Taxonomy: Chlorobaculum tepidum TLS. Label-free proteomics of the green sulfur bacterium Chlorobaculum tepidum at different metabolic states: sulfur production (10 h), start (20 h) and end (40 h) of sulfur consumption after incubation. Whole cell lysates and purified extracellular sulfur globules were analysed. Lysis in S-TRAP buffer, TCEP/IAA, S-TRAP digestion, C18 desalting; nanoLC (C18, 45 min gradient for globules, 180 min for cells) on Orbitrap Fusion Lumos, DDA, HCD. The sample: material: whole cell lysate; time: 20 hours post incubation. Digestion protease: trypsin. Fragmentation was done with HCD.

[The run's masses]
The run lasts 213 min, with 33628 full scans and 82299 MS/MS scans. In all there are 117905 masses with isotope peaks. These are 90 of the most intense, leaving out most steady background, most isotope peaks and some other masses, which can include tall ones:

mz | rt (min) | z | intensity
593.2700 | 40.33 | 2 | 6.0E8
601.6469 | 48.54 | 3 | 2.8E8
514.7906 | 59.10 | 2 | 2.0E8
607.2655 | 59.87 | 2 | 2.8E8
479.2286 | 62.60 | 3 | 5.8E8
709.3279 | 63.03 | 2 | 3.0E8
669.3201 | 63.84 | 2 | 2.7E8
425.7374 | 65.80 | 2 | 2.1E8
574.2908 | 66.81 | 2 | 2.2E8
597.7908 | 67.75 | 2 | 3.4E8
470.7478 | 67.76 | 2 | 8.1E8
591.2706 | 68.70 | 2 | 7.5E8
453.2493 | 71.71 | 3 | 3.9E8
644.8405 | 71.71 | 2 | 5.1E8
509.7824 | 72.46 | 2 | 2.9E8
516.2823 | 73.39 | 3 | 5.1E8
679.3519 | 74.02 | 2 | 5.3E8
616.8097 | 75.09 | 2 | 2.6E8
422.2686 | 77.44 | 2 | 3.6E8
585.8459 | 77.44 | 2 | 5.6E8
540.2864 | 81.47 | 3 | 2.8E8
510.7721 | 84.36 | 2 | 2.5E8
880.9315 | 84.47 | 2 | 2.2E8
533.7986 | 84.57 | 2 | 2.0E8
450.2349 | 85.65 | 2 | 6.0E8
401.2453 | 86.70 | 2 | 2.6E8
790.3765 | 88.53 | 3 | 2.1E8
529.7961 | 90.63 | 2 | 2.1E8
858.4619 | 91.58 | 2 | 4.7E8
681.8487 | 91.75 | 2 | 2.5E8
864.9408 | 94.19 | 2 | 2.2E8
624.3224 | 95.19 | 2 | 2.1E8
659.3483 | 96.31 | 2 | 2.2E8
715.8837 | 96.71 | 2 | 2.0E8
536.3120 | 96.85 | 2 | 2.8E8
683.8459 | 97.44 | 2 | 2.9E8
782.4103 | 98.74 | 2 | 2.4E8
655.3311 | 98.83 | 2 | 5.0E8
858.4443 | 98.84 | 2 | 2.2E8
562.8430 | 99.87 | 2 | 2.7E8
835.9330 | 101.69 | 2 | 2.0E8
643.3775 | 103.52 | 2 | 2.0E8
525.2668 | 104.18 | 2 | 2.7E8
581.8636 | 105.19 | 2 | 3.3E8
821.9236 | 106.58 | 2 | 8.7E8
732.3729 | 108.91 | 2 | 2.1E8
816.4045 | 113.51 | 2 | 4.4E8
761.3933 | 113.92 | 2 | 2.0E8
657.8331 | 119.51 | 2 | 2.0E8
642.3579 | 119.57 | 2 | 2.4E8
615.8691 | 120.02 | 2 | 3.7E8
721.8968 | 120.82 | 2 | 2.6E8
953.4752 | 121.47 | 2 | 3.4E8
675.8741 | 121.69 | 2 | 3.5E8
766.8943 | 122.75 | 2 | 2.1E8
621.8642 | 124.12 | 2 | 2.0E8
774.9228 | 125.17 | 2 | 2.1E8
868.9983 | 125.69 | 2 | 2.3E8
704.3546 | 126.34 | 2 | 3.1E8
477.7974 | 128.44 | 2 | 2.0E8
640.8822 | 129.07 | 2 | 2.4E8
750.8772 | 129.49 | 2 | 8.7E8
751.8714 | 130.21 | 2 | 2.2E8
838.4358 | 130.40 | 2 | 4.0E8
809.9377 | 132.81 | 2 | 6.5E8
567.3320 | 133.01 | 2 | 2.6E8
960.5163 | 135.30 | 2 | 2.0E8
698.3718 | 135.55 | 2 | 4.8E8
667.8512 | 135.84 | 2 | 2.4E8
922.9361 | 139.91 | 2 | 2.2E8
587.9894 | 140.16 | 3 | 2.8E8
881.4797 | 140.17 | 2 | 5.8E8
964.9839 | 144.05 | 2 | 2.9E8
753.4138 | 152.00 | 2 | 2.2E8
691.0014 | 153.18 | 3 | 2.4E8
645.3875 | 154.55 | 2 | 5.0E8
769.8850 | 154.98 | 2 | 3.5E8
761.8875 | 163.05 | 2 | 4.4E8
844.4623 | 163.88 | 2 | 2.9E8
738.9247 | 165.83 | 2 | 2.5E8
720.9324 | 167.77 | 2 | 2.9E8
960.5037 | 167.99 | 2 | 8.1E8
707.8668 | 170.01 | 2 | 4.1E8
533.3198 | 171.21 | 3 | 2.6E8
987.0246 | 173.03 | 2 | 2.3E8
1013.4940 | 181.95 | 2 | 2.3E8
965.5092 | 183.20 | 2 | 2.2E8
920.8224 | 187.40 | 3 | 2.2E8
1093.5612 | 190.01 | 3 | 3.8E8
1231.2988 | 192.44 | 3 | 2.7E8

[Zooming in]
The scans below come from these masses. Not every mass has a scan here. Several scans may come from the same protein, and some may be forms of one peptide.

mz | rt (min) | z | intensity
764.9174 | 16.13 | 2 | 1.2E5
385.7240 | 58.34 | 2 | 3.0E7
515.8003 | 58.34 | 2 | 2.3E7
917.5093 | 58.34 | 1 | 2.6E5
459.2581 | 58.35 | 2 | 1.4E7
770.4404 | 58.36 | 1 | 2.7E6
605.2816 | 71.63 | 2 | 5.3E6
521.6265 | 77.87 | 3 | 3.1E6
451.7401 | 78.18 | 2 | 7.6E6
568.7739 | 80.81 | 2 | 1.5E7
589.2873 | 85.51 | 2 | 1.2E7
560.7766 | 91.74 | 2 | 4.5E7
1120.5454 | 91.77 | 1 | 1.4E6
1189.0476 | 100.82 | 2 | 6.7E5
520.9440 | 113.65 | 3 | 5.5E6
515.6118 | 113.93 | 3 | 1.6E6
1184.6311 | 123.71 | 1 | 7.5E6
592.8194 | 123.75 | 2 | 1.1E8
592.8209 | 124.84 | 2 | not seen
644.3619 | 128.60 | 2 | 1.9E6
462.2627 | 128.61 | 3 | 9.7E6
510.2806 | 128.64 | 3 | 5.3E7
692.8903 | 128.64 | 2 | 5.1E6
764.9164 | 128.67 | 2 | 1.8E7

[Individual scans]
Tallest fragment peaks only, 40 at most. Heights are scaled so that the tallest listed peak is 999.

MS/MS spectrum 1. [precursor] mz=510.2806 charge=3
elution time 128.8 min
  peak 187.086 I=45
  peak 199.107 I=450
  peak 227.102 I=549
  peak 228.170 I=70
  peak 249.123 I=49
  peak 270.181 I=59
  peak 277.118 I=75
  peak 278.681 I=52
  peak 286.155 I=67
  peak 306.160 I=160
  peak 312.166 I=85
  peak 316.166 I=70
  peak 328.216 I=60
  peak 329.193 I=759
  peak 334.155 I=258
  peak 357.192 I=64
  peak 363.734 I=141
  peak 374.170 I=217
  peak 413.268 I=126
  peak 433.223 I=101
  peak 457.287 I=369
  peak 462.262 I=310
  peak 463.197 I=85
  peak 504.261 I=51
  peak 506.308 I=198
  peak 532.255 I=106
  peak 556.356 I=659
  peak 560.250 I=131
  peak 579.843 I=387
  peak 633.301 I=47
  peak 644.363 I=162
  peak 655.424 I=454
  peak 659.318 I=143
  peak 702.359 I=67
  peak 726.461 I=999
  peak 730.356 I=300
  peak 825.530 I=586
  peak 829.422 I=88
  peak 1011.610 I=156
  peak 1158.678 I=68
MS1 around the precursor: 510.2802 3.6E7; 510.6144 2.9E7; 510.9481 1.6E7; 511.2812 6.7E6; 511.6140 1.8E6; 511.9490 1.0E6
What each peak is: y7+ = 726.461; y3+ = 329.193; y5+ = 556.356; y8+ = 825.530; internal-PE = 227.102; y6+ = 655.424; internal-PE-CO = 199.107; y10++ = 579.843; y4+ = 457.287; y12+++ = 462.262; internal-PEFWVA = 730.356; internal-FW = 334.155; internal-PEF = 374.170; y9++ = 506.308; y11++ = 644.363; internal-FW-CO = 306.160; y9+ = 1011.610; internal-PEFWV = 659.318; y7++ = 363.734; internal-PEFW = 560.250; y8++ = 413.268; internal-FWV = 433.223; internal-EFW = 463.197; y3-NH3+ = 312.166; internal-EF = 277.118; internal-VK = 228.170; y10+ = 1158.678; internal-WV = 286.155; internal-WVA = 357.192; y6++ = 328.216; internal-VAV = 270.181; y5++ = 278.681; internal-FWVA = 504.261; internal-EF-CO = 249.123
Sequence: GSPEFWVAVVKPGR
Chance of being right: 0.99
From: Large ribosomal subunit protein uL16 (rplP, Q8KAH9)

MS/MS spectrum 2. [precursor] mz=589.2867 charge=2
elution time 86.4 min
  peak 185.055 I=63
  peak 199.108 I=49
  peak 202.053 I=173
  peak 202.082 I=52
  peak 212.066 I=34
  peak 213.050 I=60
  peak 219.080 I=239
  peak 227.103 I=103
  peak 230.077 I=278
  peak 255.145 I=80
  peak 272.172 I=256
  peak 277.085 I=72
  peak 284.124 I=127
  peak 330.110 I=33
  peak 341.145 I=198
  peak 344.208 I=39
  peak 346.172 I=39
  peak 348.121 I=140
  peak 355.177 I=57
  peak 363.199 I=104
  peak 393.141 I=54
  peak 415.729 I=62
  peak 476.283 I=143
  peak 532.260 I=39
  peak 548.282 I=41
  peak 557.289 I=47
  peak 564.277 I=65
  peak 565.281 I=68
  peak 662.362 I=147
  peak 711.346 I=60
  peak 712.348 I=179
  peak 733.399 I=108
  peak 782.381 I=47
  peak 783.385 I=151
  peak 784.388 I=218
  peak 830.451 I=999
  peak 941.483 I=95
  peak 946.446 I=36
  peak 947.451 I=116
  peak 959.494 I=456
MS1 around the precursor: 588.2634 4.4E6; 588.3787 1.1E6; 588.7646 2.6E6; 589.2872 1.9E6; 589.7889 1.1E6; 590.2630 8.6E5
What each peak is: y7+ = 830.451; y8+ = 959.494; b2+ = 219.080; y5+ = 662.362; y4+ = 476.283; b3+ = 348.121; b3-CH4SO+ = 284.124; y6+ = 733.399; y3+ = 363.199; internal-EP = 227.103; y8-H2O+ = 941.483; internal-M[+15.9949]E = 277.085; y7++ = 415.729; internal-PAW = 355.177; internal-EP-CO = 199.108; prec-CH4SO++ = 557.289; y3-NH3+ = 346.172; b3-H2O+ = 330.110
Sequence: AM[+15.9949]EPAWITSR
Chance of being right: 0.99
From: Large ribosomal subunit protein uL16 (rplP, Q8KAH9)
Probably mixed in: DNYAFYEPR, 2+, precursor 587.76. Ions: b2+ = 230.077; y2+ = 272.172; b3+ = 393.141; y4+ = 564.277; y5+ = 711.346; y6+ = 782.381

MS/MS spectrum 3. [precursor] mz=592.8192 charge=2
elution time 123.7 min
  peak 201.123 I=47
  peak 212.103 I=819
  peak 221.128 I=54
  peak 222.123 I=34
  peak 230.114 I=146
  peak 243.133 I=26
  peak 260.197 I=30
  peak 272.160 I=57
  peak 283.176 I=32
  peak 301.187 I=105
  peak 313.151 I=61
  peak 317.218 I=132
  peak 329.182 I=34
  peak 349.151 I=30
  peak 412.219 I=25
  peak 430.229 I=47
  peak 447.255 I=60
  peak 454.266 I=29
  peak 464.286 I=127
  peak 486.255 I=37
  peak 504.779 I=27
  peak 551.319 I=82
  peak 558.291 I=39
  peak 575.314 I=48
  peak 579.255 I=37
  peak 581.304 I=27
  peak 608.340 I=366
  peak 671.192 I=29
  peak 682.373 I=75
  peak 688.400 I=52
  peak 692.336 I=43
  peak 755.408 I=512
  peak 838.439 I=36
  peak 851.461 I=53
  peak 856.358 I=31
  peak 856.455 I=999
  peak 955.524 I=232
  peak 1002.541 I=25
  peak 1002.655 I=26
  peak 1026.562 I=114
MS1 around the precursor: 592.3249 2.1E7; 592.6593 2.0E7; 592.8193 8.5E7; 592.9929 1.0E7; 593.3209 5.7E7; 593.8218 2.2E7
What each peak is: y8+ = 856.455; b3-H2O+ = 212.103; y7+ = 755.408; y6+ = 608.340; y9+ = 955.524; b3+ = 230.114; y3+ = 317.218; y4+ = 464.286; y10+ = 1026.562; a4+ = 301.187; y5+ = 551.319; internal-TAV = 272.160; internal-VT = 201.123; b5+ = 430.229; y8-H2O+ = 838.439; b4+ = 329.182; internal-GSFG = 349.151; y2+ = 260.197; y10-H2O++ = 504.779; b5-H2O+ = 412.219
Sequence: GTAVTFGSFGLK
Chance of being right: 0.99
From: Large ribosomal subunit protein uL16 (rplP, Q8KAH9)
Probably mixed in: LDKEPVIEYLQSNVK, 3+, precursor 592.32. Ions: y4+ = 447.255; b4+ = 486.255; y5+ = 575.314; b6+ = 682.373; y6+ = 688.400; y7+ = 851.461

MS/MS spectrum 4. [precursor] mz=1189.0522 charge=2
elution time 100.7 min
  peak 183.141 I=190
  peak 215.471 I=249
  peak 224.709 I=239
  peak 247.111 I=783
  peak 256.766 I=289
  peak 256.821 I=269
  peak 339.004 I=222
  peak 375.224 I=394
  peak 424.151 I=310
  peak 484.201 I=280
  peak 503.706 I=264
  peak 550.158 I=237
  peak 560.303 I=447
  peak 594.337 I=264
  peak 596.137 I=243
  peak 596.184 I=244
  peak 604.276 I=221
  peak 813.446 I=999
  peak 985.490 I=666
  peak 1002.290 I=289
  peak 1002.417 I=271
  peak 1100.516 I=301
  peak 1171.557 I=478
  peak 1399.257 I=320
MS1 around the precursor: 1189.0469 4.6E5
What each peak is: none
Sequence: not identified

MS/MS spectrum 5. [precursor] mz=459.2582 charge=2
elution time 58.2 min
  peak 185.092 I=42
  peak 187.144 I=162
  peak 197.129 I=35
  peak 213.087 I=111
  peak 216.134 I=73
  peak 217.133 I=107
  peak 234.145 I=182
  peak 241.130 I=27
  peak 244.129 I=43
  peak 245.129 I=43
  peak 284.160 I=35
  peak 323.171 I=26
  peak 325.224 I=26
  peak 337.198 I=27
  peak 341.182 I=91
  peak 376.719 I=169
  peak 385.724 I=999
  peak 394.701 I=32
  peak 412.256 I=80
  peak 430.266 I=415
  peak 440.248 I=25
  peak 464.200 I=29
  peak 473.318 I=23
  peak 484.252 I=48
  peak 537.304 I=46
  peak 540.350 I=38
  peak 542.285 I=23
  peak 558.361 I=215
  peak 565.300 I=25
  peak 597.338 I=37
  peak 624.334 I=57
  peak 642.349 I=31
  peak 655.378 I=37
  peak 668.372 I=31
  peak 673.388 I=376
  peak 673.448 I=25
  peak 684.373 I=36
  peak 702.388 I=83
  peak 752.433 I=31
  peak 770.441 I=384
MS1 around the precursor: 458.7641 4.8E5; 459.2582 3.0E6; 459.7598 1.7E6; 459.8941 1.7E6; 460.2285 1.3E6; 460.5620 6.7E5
What each peak is: y7++ = 385.724; y4+ = 430.266; y7+ = 770.441; y6+ = 673.388; y5+ = 558.361; y2+ = 234.145; y7-H2O++ = 376.719; internal-PD = 213.087; a2+ = 217.133; internal-PDK = 341.182; y4-H2O+ = 412.256; y2-H2O+ = 216.134; internal-PDKPVS = 624.334; internal-PDKPV = 537.304; internal-DK = 244.129; b2+ = 245.129; internal-PD-CO = 185.092; y5-H2O+ = 540.350; y6-H2O+ = 655.378; b6+ = 684.373; internal-PVS = 284.160; internal-PV = 197.129; y7-H2O+ = 752.433; y6++ = 337.198; internal-KPV = 325.224; internal-DKPV = 440.248
Sequence: FPDKPVSK
Chance of being right: 0.99
From: Large ribosomal subunit protein uL16 (rplP, Q8KAH9)

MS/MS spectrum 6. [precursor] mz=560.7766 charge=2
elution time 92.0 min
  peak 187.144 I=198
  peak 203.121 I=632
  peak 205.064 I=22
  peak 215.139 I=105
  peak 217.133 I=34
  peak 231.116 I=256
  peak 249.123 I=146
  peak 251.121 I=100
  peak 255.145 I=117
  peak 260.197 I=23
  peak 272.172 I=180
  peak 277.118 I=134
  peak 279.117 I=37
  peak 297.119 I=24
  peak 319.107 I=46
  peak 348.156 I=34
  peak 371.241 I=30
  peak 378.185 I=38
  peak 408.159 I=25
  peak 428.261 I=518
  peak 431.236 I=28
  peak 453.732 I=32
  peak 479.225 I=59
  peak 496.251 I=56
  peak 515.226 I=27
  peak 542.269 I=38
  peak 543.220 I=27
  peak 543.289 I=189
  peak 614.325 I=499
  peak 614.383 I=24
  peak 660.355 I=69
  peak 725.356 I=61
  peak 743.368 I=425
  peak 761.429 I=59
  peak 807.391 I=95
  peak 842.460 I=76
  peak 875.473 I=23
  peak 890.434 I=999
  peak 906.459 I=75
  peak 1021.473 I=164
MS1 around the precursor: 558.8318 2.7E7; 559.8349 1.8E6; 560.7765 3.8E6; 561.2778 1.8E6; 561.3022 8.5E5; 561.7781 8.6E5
What each peak is: y8+ = 890.434; a2+ = 203.121; y4+ = 428.261; y6+ = 614.325; y7+ = 743.368; b2+ = 231.116; y5+ = 543.289; y2+ = 272.172; y9+ = 1021.473; internal-FE-CO = 249.123; internal-FE = 277.118; y2-NH3+ = 255.145; internal-MF-CO = 251.121; y7-H2O+ = 725.356; b3+ = 378.185; internal-MF = 279.117; internal-FEA = 348.156; y3+ = 371.241; internal-MFE = 408.159
Sequence: VMFEADGVPR
Chance of being right: 0.99
From: Large ribosomal subunit protein uL16 (rplP, Q8KAH9)

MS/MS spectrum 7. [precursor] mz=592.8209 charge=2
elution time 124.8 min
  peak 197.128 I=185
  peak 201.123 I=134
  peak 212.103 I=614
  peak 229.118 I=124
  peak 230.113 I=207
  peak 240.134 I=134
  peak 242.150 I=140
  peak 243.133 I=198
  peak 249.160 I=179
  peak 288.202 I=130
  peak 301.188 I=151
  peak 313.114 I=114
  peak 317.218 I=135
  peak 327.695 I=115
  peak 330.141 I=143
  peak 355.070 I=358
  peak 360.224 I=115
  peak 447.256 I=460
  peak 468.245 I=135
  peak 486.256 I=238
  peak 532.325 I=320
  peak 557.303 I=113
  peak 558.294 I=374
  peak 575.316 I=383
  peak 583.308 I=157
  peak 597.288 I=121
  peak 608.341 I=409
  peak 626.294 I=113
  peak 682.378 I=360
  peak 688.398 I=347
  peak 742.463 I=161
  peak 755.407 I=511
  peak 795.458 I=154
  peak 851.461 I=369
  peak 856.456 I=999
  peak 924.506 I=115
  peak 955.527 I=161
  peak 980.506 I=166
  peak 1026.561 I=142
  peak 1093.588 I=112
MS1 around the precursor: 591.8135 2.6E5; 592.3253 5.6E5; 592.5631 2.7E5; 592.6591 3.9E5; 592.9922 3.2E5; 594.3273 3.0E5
The same precursor as scan 3. Shared peaks include that scan's b3+, y3+, y6+, y7+, y8+, y9+ and y10+.
What each peak is: y8+ = 856.456; b3-H2O+ = 212.103; y7+ = 755.407; y4-NH3+ = 447.256; y6+ = 608.341; b3+ = 230.113; y9+ = 955.527; y10+ = 1026.561; y3+ = 317.218
Sequence: GTAVTFGSFGLK
Chance of being right: 0.99
From: Large ribosomal subunit protein uL16 (rplP, Q8KAH9)
Probably mixed in: LDKEPVIEYLQSNVK, 3+, precursor 592.33. Ions: b2+ = 229.118; y3+ = 360.224; b4+ = 486.256; y5+ = 575.316; b5+ = 583.308; b6+ = 682.378; y6+ = 688.398; b7+ = 795.458; y7+ = 851.461; b8+ = 924.506; y8+ = 980.506; y9+ = 1093.588

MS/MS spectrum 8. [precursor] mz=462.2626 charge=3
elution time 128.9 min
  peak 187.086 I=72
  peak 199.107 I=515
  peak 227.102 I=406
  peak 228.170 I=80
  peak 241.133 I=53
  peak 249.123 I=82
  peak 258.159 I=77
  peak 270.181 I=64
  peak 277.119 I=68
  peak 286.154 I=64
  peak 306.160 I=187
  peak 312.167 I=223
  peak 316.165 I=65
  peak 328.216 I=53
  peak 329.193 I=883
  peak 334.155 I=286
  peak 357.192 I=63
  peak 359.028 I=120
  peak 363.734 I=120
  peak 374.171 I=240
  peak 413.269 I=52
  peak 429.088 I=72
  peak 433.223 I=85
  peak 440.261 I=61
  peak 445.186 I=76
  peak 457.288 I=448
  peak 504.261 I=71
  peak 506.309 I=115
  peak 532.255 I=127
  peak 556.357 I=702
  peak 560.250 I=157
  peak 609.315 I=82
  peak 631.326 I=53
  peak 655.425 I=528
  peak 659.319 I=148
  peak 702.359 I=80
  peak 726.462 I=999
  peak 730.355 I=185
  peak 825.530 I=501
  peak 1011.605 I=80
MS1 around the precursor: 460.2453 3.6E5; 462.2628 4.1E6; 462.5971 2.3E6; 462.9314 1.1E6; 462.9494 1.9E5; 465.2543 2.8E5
Compared with scan 1, the neutral mass is about 144.05 Da lighter. The two peak together, so the shorter may have broken off the longer in the ion source. Recurring here: scan 1's y6+, y6++, y7+, y7++, y8+, y8++, y9+ and y9++.
What each peak is: y7+ = 726.462; y3+ = 329.193; y5+ = 556.357; y6+ = 655.425; a2+ = 199.107; y8+ = 825.530; y4+ = 457.288; b2+ = 227.102; internal-FW = 334.155; b3+ = 374.171; y3-NH3+ = 312.167; internal-FW-CO = 306.160; b6+ = 730.355; b4+ = 560.250; b5+ = 659.319; a4+ = 532.255; y7++ = 363.734; y9++ = 506.309; internal-FWV = 433.223; internal-EF-CO = 249.123; internal-VK = 228.170; a6+ = 702.359; y9+ = 1011.605; internal-WV-CO = 258.159; internal-FWVA = 504.261; internal-EF = 277.119; internal-VAV = 270.181; internal-WV = 286.154; internal-WVA = 357.192; y4-NH3+ = 440.261; a5+ = 631.326; y6++ = 328.216; y8++ = 413.269
Sequence: PEFWVAVVKPGR
Chance of being right: 0.99
From: Large ribosomal subunit protein uL16 (rplP, Q8KAH9)

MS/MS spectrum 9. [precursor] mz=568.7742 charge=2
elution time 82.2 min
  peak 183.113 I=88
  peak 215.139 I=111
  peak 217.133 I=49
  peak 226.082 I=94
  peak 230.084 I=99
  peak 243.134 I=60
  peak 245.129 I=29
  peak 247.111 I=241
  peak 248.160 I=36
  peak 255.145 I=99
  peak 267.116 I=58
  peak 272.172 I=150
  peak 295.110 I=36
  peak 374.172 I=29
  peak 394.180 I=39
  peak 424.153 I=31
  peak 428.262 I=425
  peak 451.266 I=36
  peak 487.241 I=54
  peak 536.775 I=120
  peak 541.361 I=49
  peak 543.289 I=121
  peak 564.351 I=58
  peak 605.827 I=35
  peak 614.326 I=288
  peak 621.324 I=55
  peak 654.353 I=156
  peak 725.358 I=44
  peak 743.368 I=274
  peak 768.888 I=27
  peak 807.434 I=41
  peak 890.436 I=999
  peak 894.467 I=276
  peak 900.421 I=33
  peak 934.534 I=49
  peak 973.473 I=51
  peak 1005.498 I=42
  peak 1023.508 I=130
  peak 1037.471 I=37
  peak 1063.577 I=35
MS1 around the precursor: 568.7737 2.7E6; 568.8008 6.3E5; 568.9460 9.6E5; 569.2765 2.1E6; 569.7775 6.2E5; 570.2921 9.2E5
Against scan 6, this peptide measures about 16.00 Da heavier. Recurring here: scan 6's y2+, y4+, y5+, y6+, y7+ and y8+. Moved by the same mass: scan 6's b2+ to 247.111, b3+ to 394.180, y9+ to 1037.471.
What each peak is: y8+ = 890.436; y4+ = 428.262; y6+ = 614.326; y7+ = 743.368; b2+ = 247.111; y2+ = 272.172; y5+ = 543.289; prec-CH4SO++ = 536.775; y2-NH3+ = 255.145; b2-CH4SO+ = 183.113; internal-M[+15.9949]F-CO = 267.116; y9-CH4SO+ = 973.473; y7-H2O+ = 725.358; b3+ = 394.180; y9+ = 1037.471; internal-M[+15.9949]F = 295.110; internal-M[+15.9949]FE = 424.153
Sequence: VM[+15.9949]FEADGVPR
Chance of being right: 0.99
From: Large ribosomal subunit protein uL16 (rplP, Q8KAH9)
Probably mixed in: IESNELLYR, 2+, precursor 568.80. Ions: b2+ = 243.134; y3+ = 451.266; y4+ = 564.351; y6+ = 807.434; y7+ = 894.467; y8+ = 1023.508

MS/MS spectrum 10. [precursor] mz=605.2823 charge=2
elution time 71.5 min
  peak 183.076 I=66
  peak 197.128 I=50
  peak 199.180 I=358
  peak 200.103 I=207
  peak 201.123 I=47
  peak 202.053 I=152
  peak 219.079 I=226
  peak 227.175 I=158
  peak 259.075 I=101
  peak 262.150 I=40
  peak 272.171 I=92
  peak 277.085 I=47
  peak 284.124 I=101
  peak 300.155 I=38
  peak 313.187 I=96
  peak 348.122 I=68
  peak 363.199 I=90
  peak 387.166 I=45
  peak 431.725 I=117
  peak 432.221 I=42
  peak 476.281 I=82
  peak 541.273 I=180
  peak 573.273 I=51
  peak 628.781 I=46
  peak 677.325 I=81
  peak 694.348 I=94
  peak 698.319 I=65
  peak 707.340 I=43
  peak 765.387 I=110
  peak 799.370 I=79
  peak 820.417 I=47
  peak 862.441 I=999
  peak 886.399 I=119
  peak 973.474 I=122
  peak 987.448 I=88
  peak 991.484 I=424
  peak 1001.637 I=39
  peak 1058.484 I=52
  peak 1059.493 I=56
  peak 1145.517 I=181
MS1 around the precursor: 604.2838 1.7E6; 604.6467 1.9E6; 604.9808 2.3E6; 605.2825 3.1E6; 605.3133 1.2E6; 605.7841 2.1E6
Against scan 2, this peptide measures about 31.99 Da heavier. Recurring here: that scan's b2+, b3+, y3+ and y4+. Shifted by that mass, divided by the ion's charge: scan 2's y5+ to 694.348, y6+ to 765.387, y7+ to 862.441, y7++ to 431.725, y8+ to 991.484.
What each peak is: y7+ = 862.441; y8+ = 991.484; b2+ = 219.079; y8-H2O+ = 973.474; y7++ = 431.725; y6+ = 765.387; b3-CH4SO+ = 284.124; internal-M[+15.9949]E-H2O = 259.075; y5+ = 694.348; y3+ = 363.199; y4+ = 476.281; y5-NH3+ = 677.325; b3+ = 348.122; internal-M[+15.9949]E = 277.085; internal-PAW[+31.9898] = 387.166; y2+ = 262.150
Sequence: AM[+15.9949]EPAW[+31.9898]ITSR
Chance of being right: 0.90
From: Large ribosomal subunit protein uL16 (rplP, Q8KAH9)

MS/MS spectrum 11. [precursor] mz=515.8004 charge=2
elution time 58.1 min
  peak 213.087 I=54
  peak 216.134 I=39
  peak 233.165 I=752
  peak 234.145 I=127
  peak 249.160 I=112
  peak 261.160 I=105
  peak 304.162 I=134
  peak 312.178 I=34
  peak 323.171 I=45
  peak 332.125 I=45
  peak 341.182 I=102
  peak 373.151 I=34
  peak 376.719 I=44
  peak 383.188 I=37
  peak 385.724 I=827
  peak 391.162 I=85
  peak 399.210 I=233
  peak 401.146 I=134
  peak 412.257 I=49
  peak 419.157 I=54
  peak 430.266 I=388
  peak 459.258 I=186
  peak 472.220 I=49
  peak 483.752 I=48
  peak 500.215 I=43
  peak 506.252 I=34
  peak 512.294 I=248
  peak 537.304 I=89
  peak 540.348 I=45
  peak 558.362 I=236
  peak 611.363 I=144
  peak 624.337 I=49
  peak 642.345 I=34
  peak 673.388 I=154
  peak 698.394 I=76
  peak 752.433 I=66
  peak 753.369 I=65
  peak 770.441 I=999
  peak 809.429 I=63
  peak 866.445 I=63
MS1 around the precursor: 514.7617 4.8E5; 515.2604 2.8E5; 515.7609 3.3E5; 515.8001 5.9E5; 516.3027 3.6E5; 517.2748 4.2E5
Relative to scan 5, the neutral mass is about 113.08 Da heavier. The two peak together, so the shorter may have broken off the longer in the ion source. Recurring here: that scan's y2+, y4+, y5+, y6+, y7+ and y7++.
What each peak is: y7+ = 770.441; y7++ = 385.724; a2+ = 233.165; y4+ = 430.266; y5+ = 558.362; y8++ = 459.258; y6+ = 673.388; y2+ = 234.145; b2+ = 261.160; b6-NH3++ = 341.182; internal-PDKPV = 537.304; b6+ = 698.394; y7-H2O+ = 752.433; internal-PD = 213.087; internal-PDKPVS = 624.337; y4-H2O+ = 412.257; y5-H2O+ = 540.348; y7-H2O++ = 376.719; y2-H2O+ = 216.134
Sequence: IFPDKPVSK
Chance of being right: 0.99
From: Large ribosomal subunit protein uL16 (rplP, Q8KAH9)

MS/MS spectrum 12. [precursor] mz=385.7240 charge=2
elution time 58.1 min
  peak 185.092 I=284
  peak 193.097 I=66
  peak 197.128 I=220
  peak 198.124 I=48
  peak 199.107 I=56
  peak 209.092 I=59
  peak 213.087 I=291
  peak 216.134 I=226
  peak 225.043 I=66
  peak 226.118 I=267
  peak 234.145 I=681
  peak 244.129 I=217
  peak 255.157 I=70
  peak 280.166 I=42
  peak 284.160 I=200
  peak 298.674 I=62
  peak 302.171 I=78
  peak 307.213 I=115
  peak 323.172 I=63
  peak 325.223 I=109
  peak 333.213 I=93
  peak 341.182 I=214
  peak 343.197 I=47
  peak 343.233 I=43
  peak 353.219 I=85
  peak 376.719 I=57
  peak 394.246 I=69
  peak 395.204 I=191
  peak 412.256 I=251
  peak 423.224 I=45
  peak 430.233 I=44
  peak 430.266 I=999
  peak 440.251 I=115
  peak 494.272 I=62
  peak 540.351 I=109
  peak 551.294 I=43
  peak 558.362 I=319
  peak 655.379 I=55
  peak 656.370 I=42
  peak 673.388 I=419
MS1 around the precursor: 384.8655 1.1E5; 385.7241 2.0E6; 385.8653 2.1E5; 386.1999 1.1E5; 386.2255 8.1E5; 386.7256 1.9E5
Against scan 5, the neutral mass is about 147.07 Da lighter. The two peak together, so the shorter may have broken off the longer in the ion source. Recurring here: that scan's y2+, y4+, y5+ and y6+.
What each peak is: y4+ = 430.266; y2+ = 234.145; y6+ = 673.388; y5+ = 558.362; b2+ = 213.087; a2+ = 185.092; y4-H2O+ = 412.256; y2-H2O+ = 216.134; internal-PV = 197.128; internal-DK = 244.129; b3+ = 341.182; internal-PVS = 284.160; internal-DKPV = 440.251; y5-H2O+ = 540.351; internal-KPV = 325.223; y3+ = 333.213; b3-H2O+ = 323.172; prec-H2O++ = 376.719; y6-H2O+ = 655.379
Sequence: PDKPVSK
Chance of being right: 0.99
From: Large ribosomal subunit protein uL16 (rplP, Q8KAH9)

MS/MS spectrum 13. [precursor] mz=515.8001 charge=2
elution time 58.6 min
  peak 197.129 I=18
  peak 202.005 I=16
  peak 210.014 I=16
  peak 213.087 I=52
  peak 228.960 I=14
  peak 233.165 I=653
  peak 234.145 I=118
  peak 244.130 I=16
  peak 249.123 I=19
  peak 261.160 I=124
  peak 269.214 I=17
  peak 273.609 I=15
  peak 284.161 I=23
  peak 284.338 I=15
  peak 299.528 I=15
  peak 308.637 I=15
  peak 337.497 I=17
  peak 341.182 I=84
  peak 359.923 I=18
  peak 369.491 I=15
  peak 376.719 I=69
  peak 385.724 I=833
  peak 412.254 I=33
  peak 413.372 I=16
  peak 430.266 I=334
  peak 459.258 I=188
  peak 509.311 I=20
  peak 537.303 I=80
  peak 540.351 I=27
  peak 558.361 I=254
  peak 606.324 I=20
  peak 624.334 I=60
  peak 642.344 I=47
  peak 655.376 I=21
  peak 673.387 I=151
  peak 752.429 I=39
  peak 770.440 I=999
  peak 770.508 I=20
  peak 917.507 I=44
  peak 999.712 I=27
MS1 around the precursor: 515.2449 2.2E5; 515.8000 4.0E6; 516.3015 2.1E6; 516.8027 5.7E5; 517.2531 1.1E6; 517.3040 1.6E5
Same precursor as scan 11. Recurring here: scan 11's b2+, y2+, y4+, y5+, y6+, y7+, y7++ and y8++.
What each peak is: y7+ = 770.440; y7++ = 385.724; a2+ = 233.165; y4+ = 430.266; y5+ = 558.361; y8++ = 459.258; y6+ = 673.387; b2+ = 261.160; y2+ = 234.145; b6-NH3++ = 341.182; internal-PDKPV = 537.303; y7-H2O++ = 376.719; internal-PDKPVS = 624.334; internal-PD = 213.087; y8+ = 917.507; y7-H2O+ = 752.429; y4-H2O+ = 412.254; y5-H2O+ = 540.351; internal-PVS = 284.161; y6-H2O+ = 655.376; internal-PV = 197.129; internal-DK = 244.130
Sequence: IFPDKPVSK
Chance of being right: 0.99
From: Large ribosomal subunit protein uL16 (rplP, Q8KAH9)

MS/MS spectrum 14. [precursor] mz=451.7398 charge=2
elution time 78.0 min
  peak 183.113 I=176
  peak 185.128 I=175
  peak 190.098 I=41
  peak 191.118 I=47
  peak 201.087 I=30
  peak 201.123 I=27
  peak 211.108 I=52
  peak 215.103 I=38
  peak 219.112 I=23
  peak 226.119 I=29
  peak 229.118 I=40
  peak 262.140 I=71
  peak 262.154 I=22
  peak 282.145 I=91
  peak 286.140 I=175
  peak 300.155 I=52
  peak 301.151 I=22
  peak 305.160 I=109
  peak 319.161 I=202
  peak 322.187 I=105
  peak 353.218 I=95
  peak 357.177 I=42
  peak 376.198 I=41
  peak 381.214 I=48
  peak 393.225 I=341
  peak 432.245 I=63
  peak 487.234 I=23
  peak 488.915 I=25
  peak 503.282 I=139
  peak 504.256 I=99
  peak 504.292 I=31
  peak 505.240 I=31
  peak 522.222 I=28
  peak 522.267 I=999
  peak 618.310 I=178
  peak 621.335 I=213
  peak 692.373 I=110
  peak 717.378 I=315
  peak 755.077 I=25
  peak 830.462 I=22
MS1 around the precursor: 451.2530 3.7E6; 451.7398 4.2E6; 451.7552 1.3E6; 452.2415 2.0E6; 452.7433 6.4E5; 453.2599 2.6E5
What each peak is: y4+ = 522.267; y3+ = 393.225; y5+ = 621.335; a2+ = 183.113; y6+ = 692.373; y2-NH3+ = 305.160; y2+ = 322.187; y4-H2O+ = 504.256; a4+ = 353.218; b3+ = 282.145; b2+ = 211.108; internal-AVE = 300.155; b4+ = 381.214; internal-AF-CO = 191.118; y3-NH3+ = 376.198; internal-VE = 229.118; y4-NH3+ = 505.240; internal-EA = 201.087; internal-VE-CO = 201.123; internal-AF = 219.112
Sequence: [-18.0106]-EVAVEAFR
Chance of being right: 0.75
From: Large ribosomal subunit protein uL16 (rplP, Q8KAH9), if the peptide is right

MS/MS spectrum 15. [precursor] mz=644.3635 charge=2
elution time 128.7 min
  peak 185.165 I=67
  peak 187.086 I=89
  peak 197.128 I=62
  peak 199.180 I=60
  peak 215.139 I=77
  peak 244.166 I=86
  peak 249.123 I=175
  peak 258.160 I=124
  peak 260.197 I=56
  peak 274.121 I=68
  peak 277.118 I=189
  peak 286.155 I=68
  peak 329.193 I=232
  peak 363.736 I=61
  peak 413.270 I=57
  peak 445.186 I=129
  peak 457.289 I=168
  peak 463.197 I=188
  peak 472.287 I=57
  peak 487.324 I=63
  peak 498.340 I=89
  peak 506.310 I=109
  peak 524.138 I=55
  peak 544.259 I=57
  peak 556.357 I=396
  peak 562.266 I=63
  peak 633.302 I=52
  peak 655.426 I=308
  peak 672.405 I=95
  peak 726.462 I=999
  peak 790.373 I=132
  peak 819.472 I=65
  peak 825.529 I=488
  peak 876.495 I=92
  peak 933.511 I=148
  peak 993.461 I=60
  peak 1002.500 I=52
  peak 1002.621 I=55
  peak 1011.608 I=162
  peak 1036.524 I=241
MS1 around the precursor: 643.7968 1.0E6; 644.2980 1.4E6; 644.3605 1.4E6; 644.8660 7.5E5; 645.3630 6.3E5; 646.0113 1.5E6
Compared with scan 8, the neutral mass is about 97.05 Da lighter. The two peak together, so the shorter may have broken off the longer in the ion source. Shared peaks include scan 8's y5+, y6+, y7+, y7++, y8+, y8++, y9+ and y9++. Shifted by that mass: that scan's b3+ to 277.118 (b2+ here), b4+ to 463.197 (b3+ here), b5+ to 562.266 (b4+ here), b6+ to 633.302 (b5+ here).
What each peak is: y7+ = 726.462; y8+ = 825.529; y5+ = 556.357; y6+ = 655.426; y3+ = 329.193; b2+ = 277.118; b3+ = 463.197; a2+ = 249.123; y4+ = 457.289; y9+ = 1011.608; b3-H2O+ = 445.186; internal-WV-CO = 258.160; y9++ = 506.310; internal-WV = 286.155; b4+ = 562.266; y7++ = 363.736; y8++ = 413.270; b4-H2O+ = 544.259; b5+ = 633.302
Sequence: EFWVAVVKPGR
Chance of being right: 0.99
From: Large ribosomal subunit protein uL16 (rplP, Q8KAH9)

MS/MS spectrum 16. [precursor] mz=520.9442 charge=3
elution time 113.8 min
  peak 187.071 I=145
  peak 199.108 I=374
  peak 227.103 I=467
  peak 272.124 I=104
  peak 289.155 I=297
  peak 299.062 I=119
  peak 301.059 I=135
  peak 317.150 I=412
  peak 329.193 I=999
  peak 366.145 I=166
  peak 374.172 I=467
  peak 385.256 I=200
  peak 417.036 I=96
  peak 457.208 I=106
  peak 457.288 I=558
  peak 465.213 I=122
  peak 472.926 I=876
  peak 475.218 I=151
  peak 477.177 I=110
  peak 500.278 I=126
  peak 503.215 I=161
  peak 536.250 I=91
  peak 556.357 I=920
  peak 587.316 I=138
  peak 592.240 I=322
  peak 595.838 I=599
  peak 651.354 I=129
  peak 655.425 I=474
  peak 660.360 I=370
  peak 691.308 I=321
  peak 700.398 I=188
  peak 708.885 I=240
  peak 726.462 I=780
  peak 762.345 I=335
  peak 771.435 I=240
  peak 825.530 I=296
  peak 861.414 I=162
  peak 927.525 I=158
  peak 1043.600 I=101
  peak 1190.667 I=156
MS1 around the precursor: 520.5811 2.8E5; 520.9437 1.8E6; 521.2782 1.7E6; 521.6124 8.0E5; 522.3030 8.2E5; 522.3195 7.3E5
Compared with scan 1, the neutral mass is about 31.99 Da heavier. Shared peaks include that scan's y3+, y4+, y5+, y6+, y7+ and y8+. Shifted by that mass, divided by the ion's charge: that scan's y9+ to 1043.600, y10+ to 1190.667, y10++ to 595.838, y11++ to 660.360, y12+++ to 472.926.
What each peak is: y3+ = 329.193; y5+ = 556.357; y12+++ = 472.926; y7+ = 726.462; y10++ = 595.838; y4+ = 457.288; y6+ = 655.425; internal-PEF = 374.172; internal-PE = 227.103; internal-PE-CO = 199.108; y11++ = 660.360; internal-PEFW[+31.9898]VA = 762.345; internal-PEFW[+31.9898] = 592.240; internal-PEFW[+31.9898]V = 691.308; y8+ = 825.530; y12++ = 708.885; internal-FW[+31.9898] = 366.145; y10+ = 1190.667; y11-H2O++ = 651.354; internal-FW[+31.9898]V = 465.213; y9+ = 1043.600; internal-FW[+31.9898]VA = 536.250
Sequence: GSPEFW[+31.9898]VAVVKPGR
Chance of being right: 0.90
From: Large ribosomal subunit protein uL16 (rplP, Q8KAH9)

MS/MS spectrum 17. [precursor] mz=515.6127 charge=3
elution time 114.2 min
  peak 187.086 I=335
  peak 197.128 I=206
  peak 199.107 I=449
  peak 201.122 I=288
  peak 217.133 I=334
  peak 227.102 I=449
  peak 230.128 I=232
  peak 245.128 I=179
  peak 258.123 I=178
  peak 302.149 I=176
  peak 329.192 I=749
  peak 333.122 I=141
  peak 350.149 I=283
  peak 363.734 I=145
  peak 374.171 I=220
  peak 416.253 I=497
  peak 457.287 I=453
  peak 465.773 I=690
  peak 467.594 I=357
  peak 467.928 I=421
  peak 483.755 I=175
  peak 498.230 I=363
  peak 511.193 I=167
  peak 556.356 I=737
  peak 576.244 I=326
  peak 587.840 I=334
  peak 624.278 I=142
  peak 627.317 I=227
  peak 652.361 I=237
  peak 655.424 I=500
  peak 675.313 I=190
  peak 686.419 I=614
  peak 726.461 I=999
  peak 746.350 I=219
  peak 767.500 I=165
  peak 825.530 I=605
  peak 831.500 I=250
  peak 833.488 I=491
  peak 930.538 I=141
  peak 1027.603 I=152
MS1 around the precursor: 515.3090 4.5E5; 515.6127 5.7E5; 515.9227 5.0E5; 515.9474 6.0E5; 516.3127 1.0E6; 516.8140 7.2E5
Against scan 1, the neutral mass is about 16.00 Da heavier. The peaks in common include scan 1's y3+, y4+, y5+, y6+, y7+, y7++ and y8+. Shifted by that mass, divided by the ion's charge: that scan's y9+ to 1027.603, y10++ to 587.840, y11++ to 652.361, y12+++ to 467.594.
What each peak is: y7+ = 726.461; y3+ = 329.192; y5+ = 556.356; y8+ = 825.530; y6+ = 655.424; y4+ = 457.287; y12+++ M+1 = 467.928; y12+++ = 467.594; y10++ = 587.840; internal-PEFW[+15.9949] = 576.244; y11++ = 652.361; internal-PEF = 374.171; internal-PEFW[+15.9949]VA = 746.350; internal-PEFW[+15.9949]V = 675.313; y9+ = 1027.603; y7++ = 363.734
Sequence: GSPEFW[+15.9949]VAVVKPGR
Chance of being right: 0.90
From: Large ribosomal subunit protein uL16 (rplP, Q8KAH9)

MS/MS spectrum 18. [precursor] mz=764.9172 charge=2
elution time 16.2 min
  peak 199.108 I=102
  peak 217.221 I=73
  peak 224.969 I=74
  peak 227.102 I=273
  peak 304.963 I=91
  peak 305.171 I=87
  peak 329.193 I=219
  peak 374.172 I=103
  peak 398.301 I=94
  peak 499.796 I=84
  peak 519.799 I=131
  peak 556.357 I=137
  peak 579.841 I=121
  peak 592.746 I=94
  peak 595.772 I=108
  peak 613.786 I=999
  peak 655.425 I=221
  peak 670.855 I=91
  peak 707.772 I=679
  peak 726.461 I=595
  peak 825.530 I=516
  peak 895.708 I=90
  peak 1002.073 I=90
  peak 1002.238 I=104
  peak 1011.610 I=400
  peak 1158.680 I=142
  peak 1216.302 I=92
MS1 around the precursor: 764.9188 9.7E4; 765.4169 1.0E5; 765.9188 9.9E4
The same neutral mass as scan 1, in a different charge state, but 113 min earlier. Shared peaks include that scan's y3+, y5+, y6+, y7+, y8+, y9+, y10+ and y10++.
What each peak is: y7+ = 726.461; y8+ = 825.530; y9+ = 1011.610; internal-PE = 227.102; y6+ = 655.425; y3+ = 329.193; y10+ = 1158.680; y5+ = 556.357; y10++ = 579.841; internal-PEF = 374.172; internal-PE-CO = 199.108
Sequence: GSPEFWVAVVKPGR
Chance of being right: 0.99
From: Large ribosomal subunit protein uL16 (rplP, Q8KAH9)

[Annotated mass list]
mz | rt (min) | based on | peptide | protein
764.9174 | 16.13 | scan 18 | GSPEFWVAVVKPGR | rplP
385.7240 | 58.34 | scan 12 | PDKPVSK | rplP
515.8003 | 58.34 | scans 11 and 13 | IFPDKPVSK | rplP
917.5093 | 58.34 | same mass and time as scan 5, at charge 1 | FPDKPVSK | rplP
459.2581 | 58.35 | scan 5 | FPDKPVSK | rplP
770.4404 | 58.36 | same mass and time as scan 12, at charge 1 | PDKPVSK | rplP
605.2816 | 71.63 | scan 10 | AM[+15.9949]EPAW[+31.9898]ITSR | rplP
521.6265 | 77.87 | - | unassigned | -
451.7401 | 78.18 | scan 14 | [-18.0106]-EVAVEAFR (uncertain) | rplP, if the peptide is right
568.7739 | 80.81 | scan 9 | VM[+15.9949]FEADGVPR | rplP
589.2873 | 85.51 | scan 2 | AM[+15.9949]EPAWITSR | rplP
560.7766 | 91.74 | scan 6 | VMFEADGVPR | rplP
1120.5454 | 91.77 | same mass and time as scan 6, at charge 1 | VMFEADGVPR | rplP
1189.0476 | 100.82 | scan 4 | unassigned | -
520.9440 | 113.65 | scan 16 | GSPEFW[+31.9898]VAVVKPGR | rplP
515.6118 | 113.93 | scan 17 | GSPEFW[+15.9949]VAVVKPGR | rplP
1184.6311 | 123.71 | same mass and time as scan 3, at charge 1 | GTAVTFGSFGLK | rplP
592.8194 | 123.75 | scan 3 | GTAVTFGSFGLK | rplP
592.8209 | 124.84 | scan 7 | GTAVTFGSFGLK | rplP
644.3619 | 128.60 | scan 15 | EFWVAVVKPGR | rplP
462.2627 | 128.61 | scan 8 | PEFWVAVVKPGR | rplP
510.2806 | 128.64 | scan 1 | GSPEFWVAVVKPGR | rplP
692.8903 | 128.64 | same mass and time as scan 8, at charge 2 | PEFWVAVVKPGR | rplP
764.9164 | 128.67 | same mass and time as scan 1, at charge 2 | GSPEFWVAVVKPGR | rplP

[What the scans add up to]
- Scans 1, 2, 3, 5, 6, 7, 8, 9, 10, 11, 12, 13, 15, 16, 17 and 18: 9 peptides of Large ribosomal subunit protein uL16 (rplP, Q8KAH9). These scans cover residues 24-45, 68-76 and 88-111 of its 139 residues. Scan 14 may belong here too.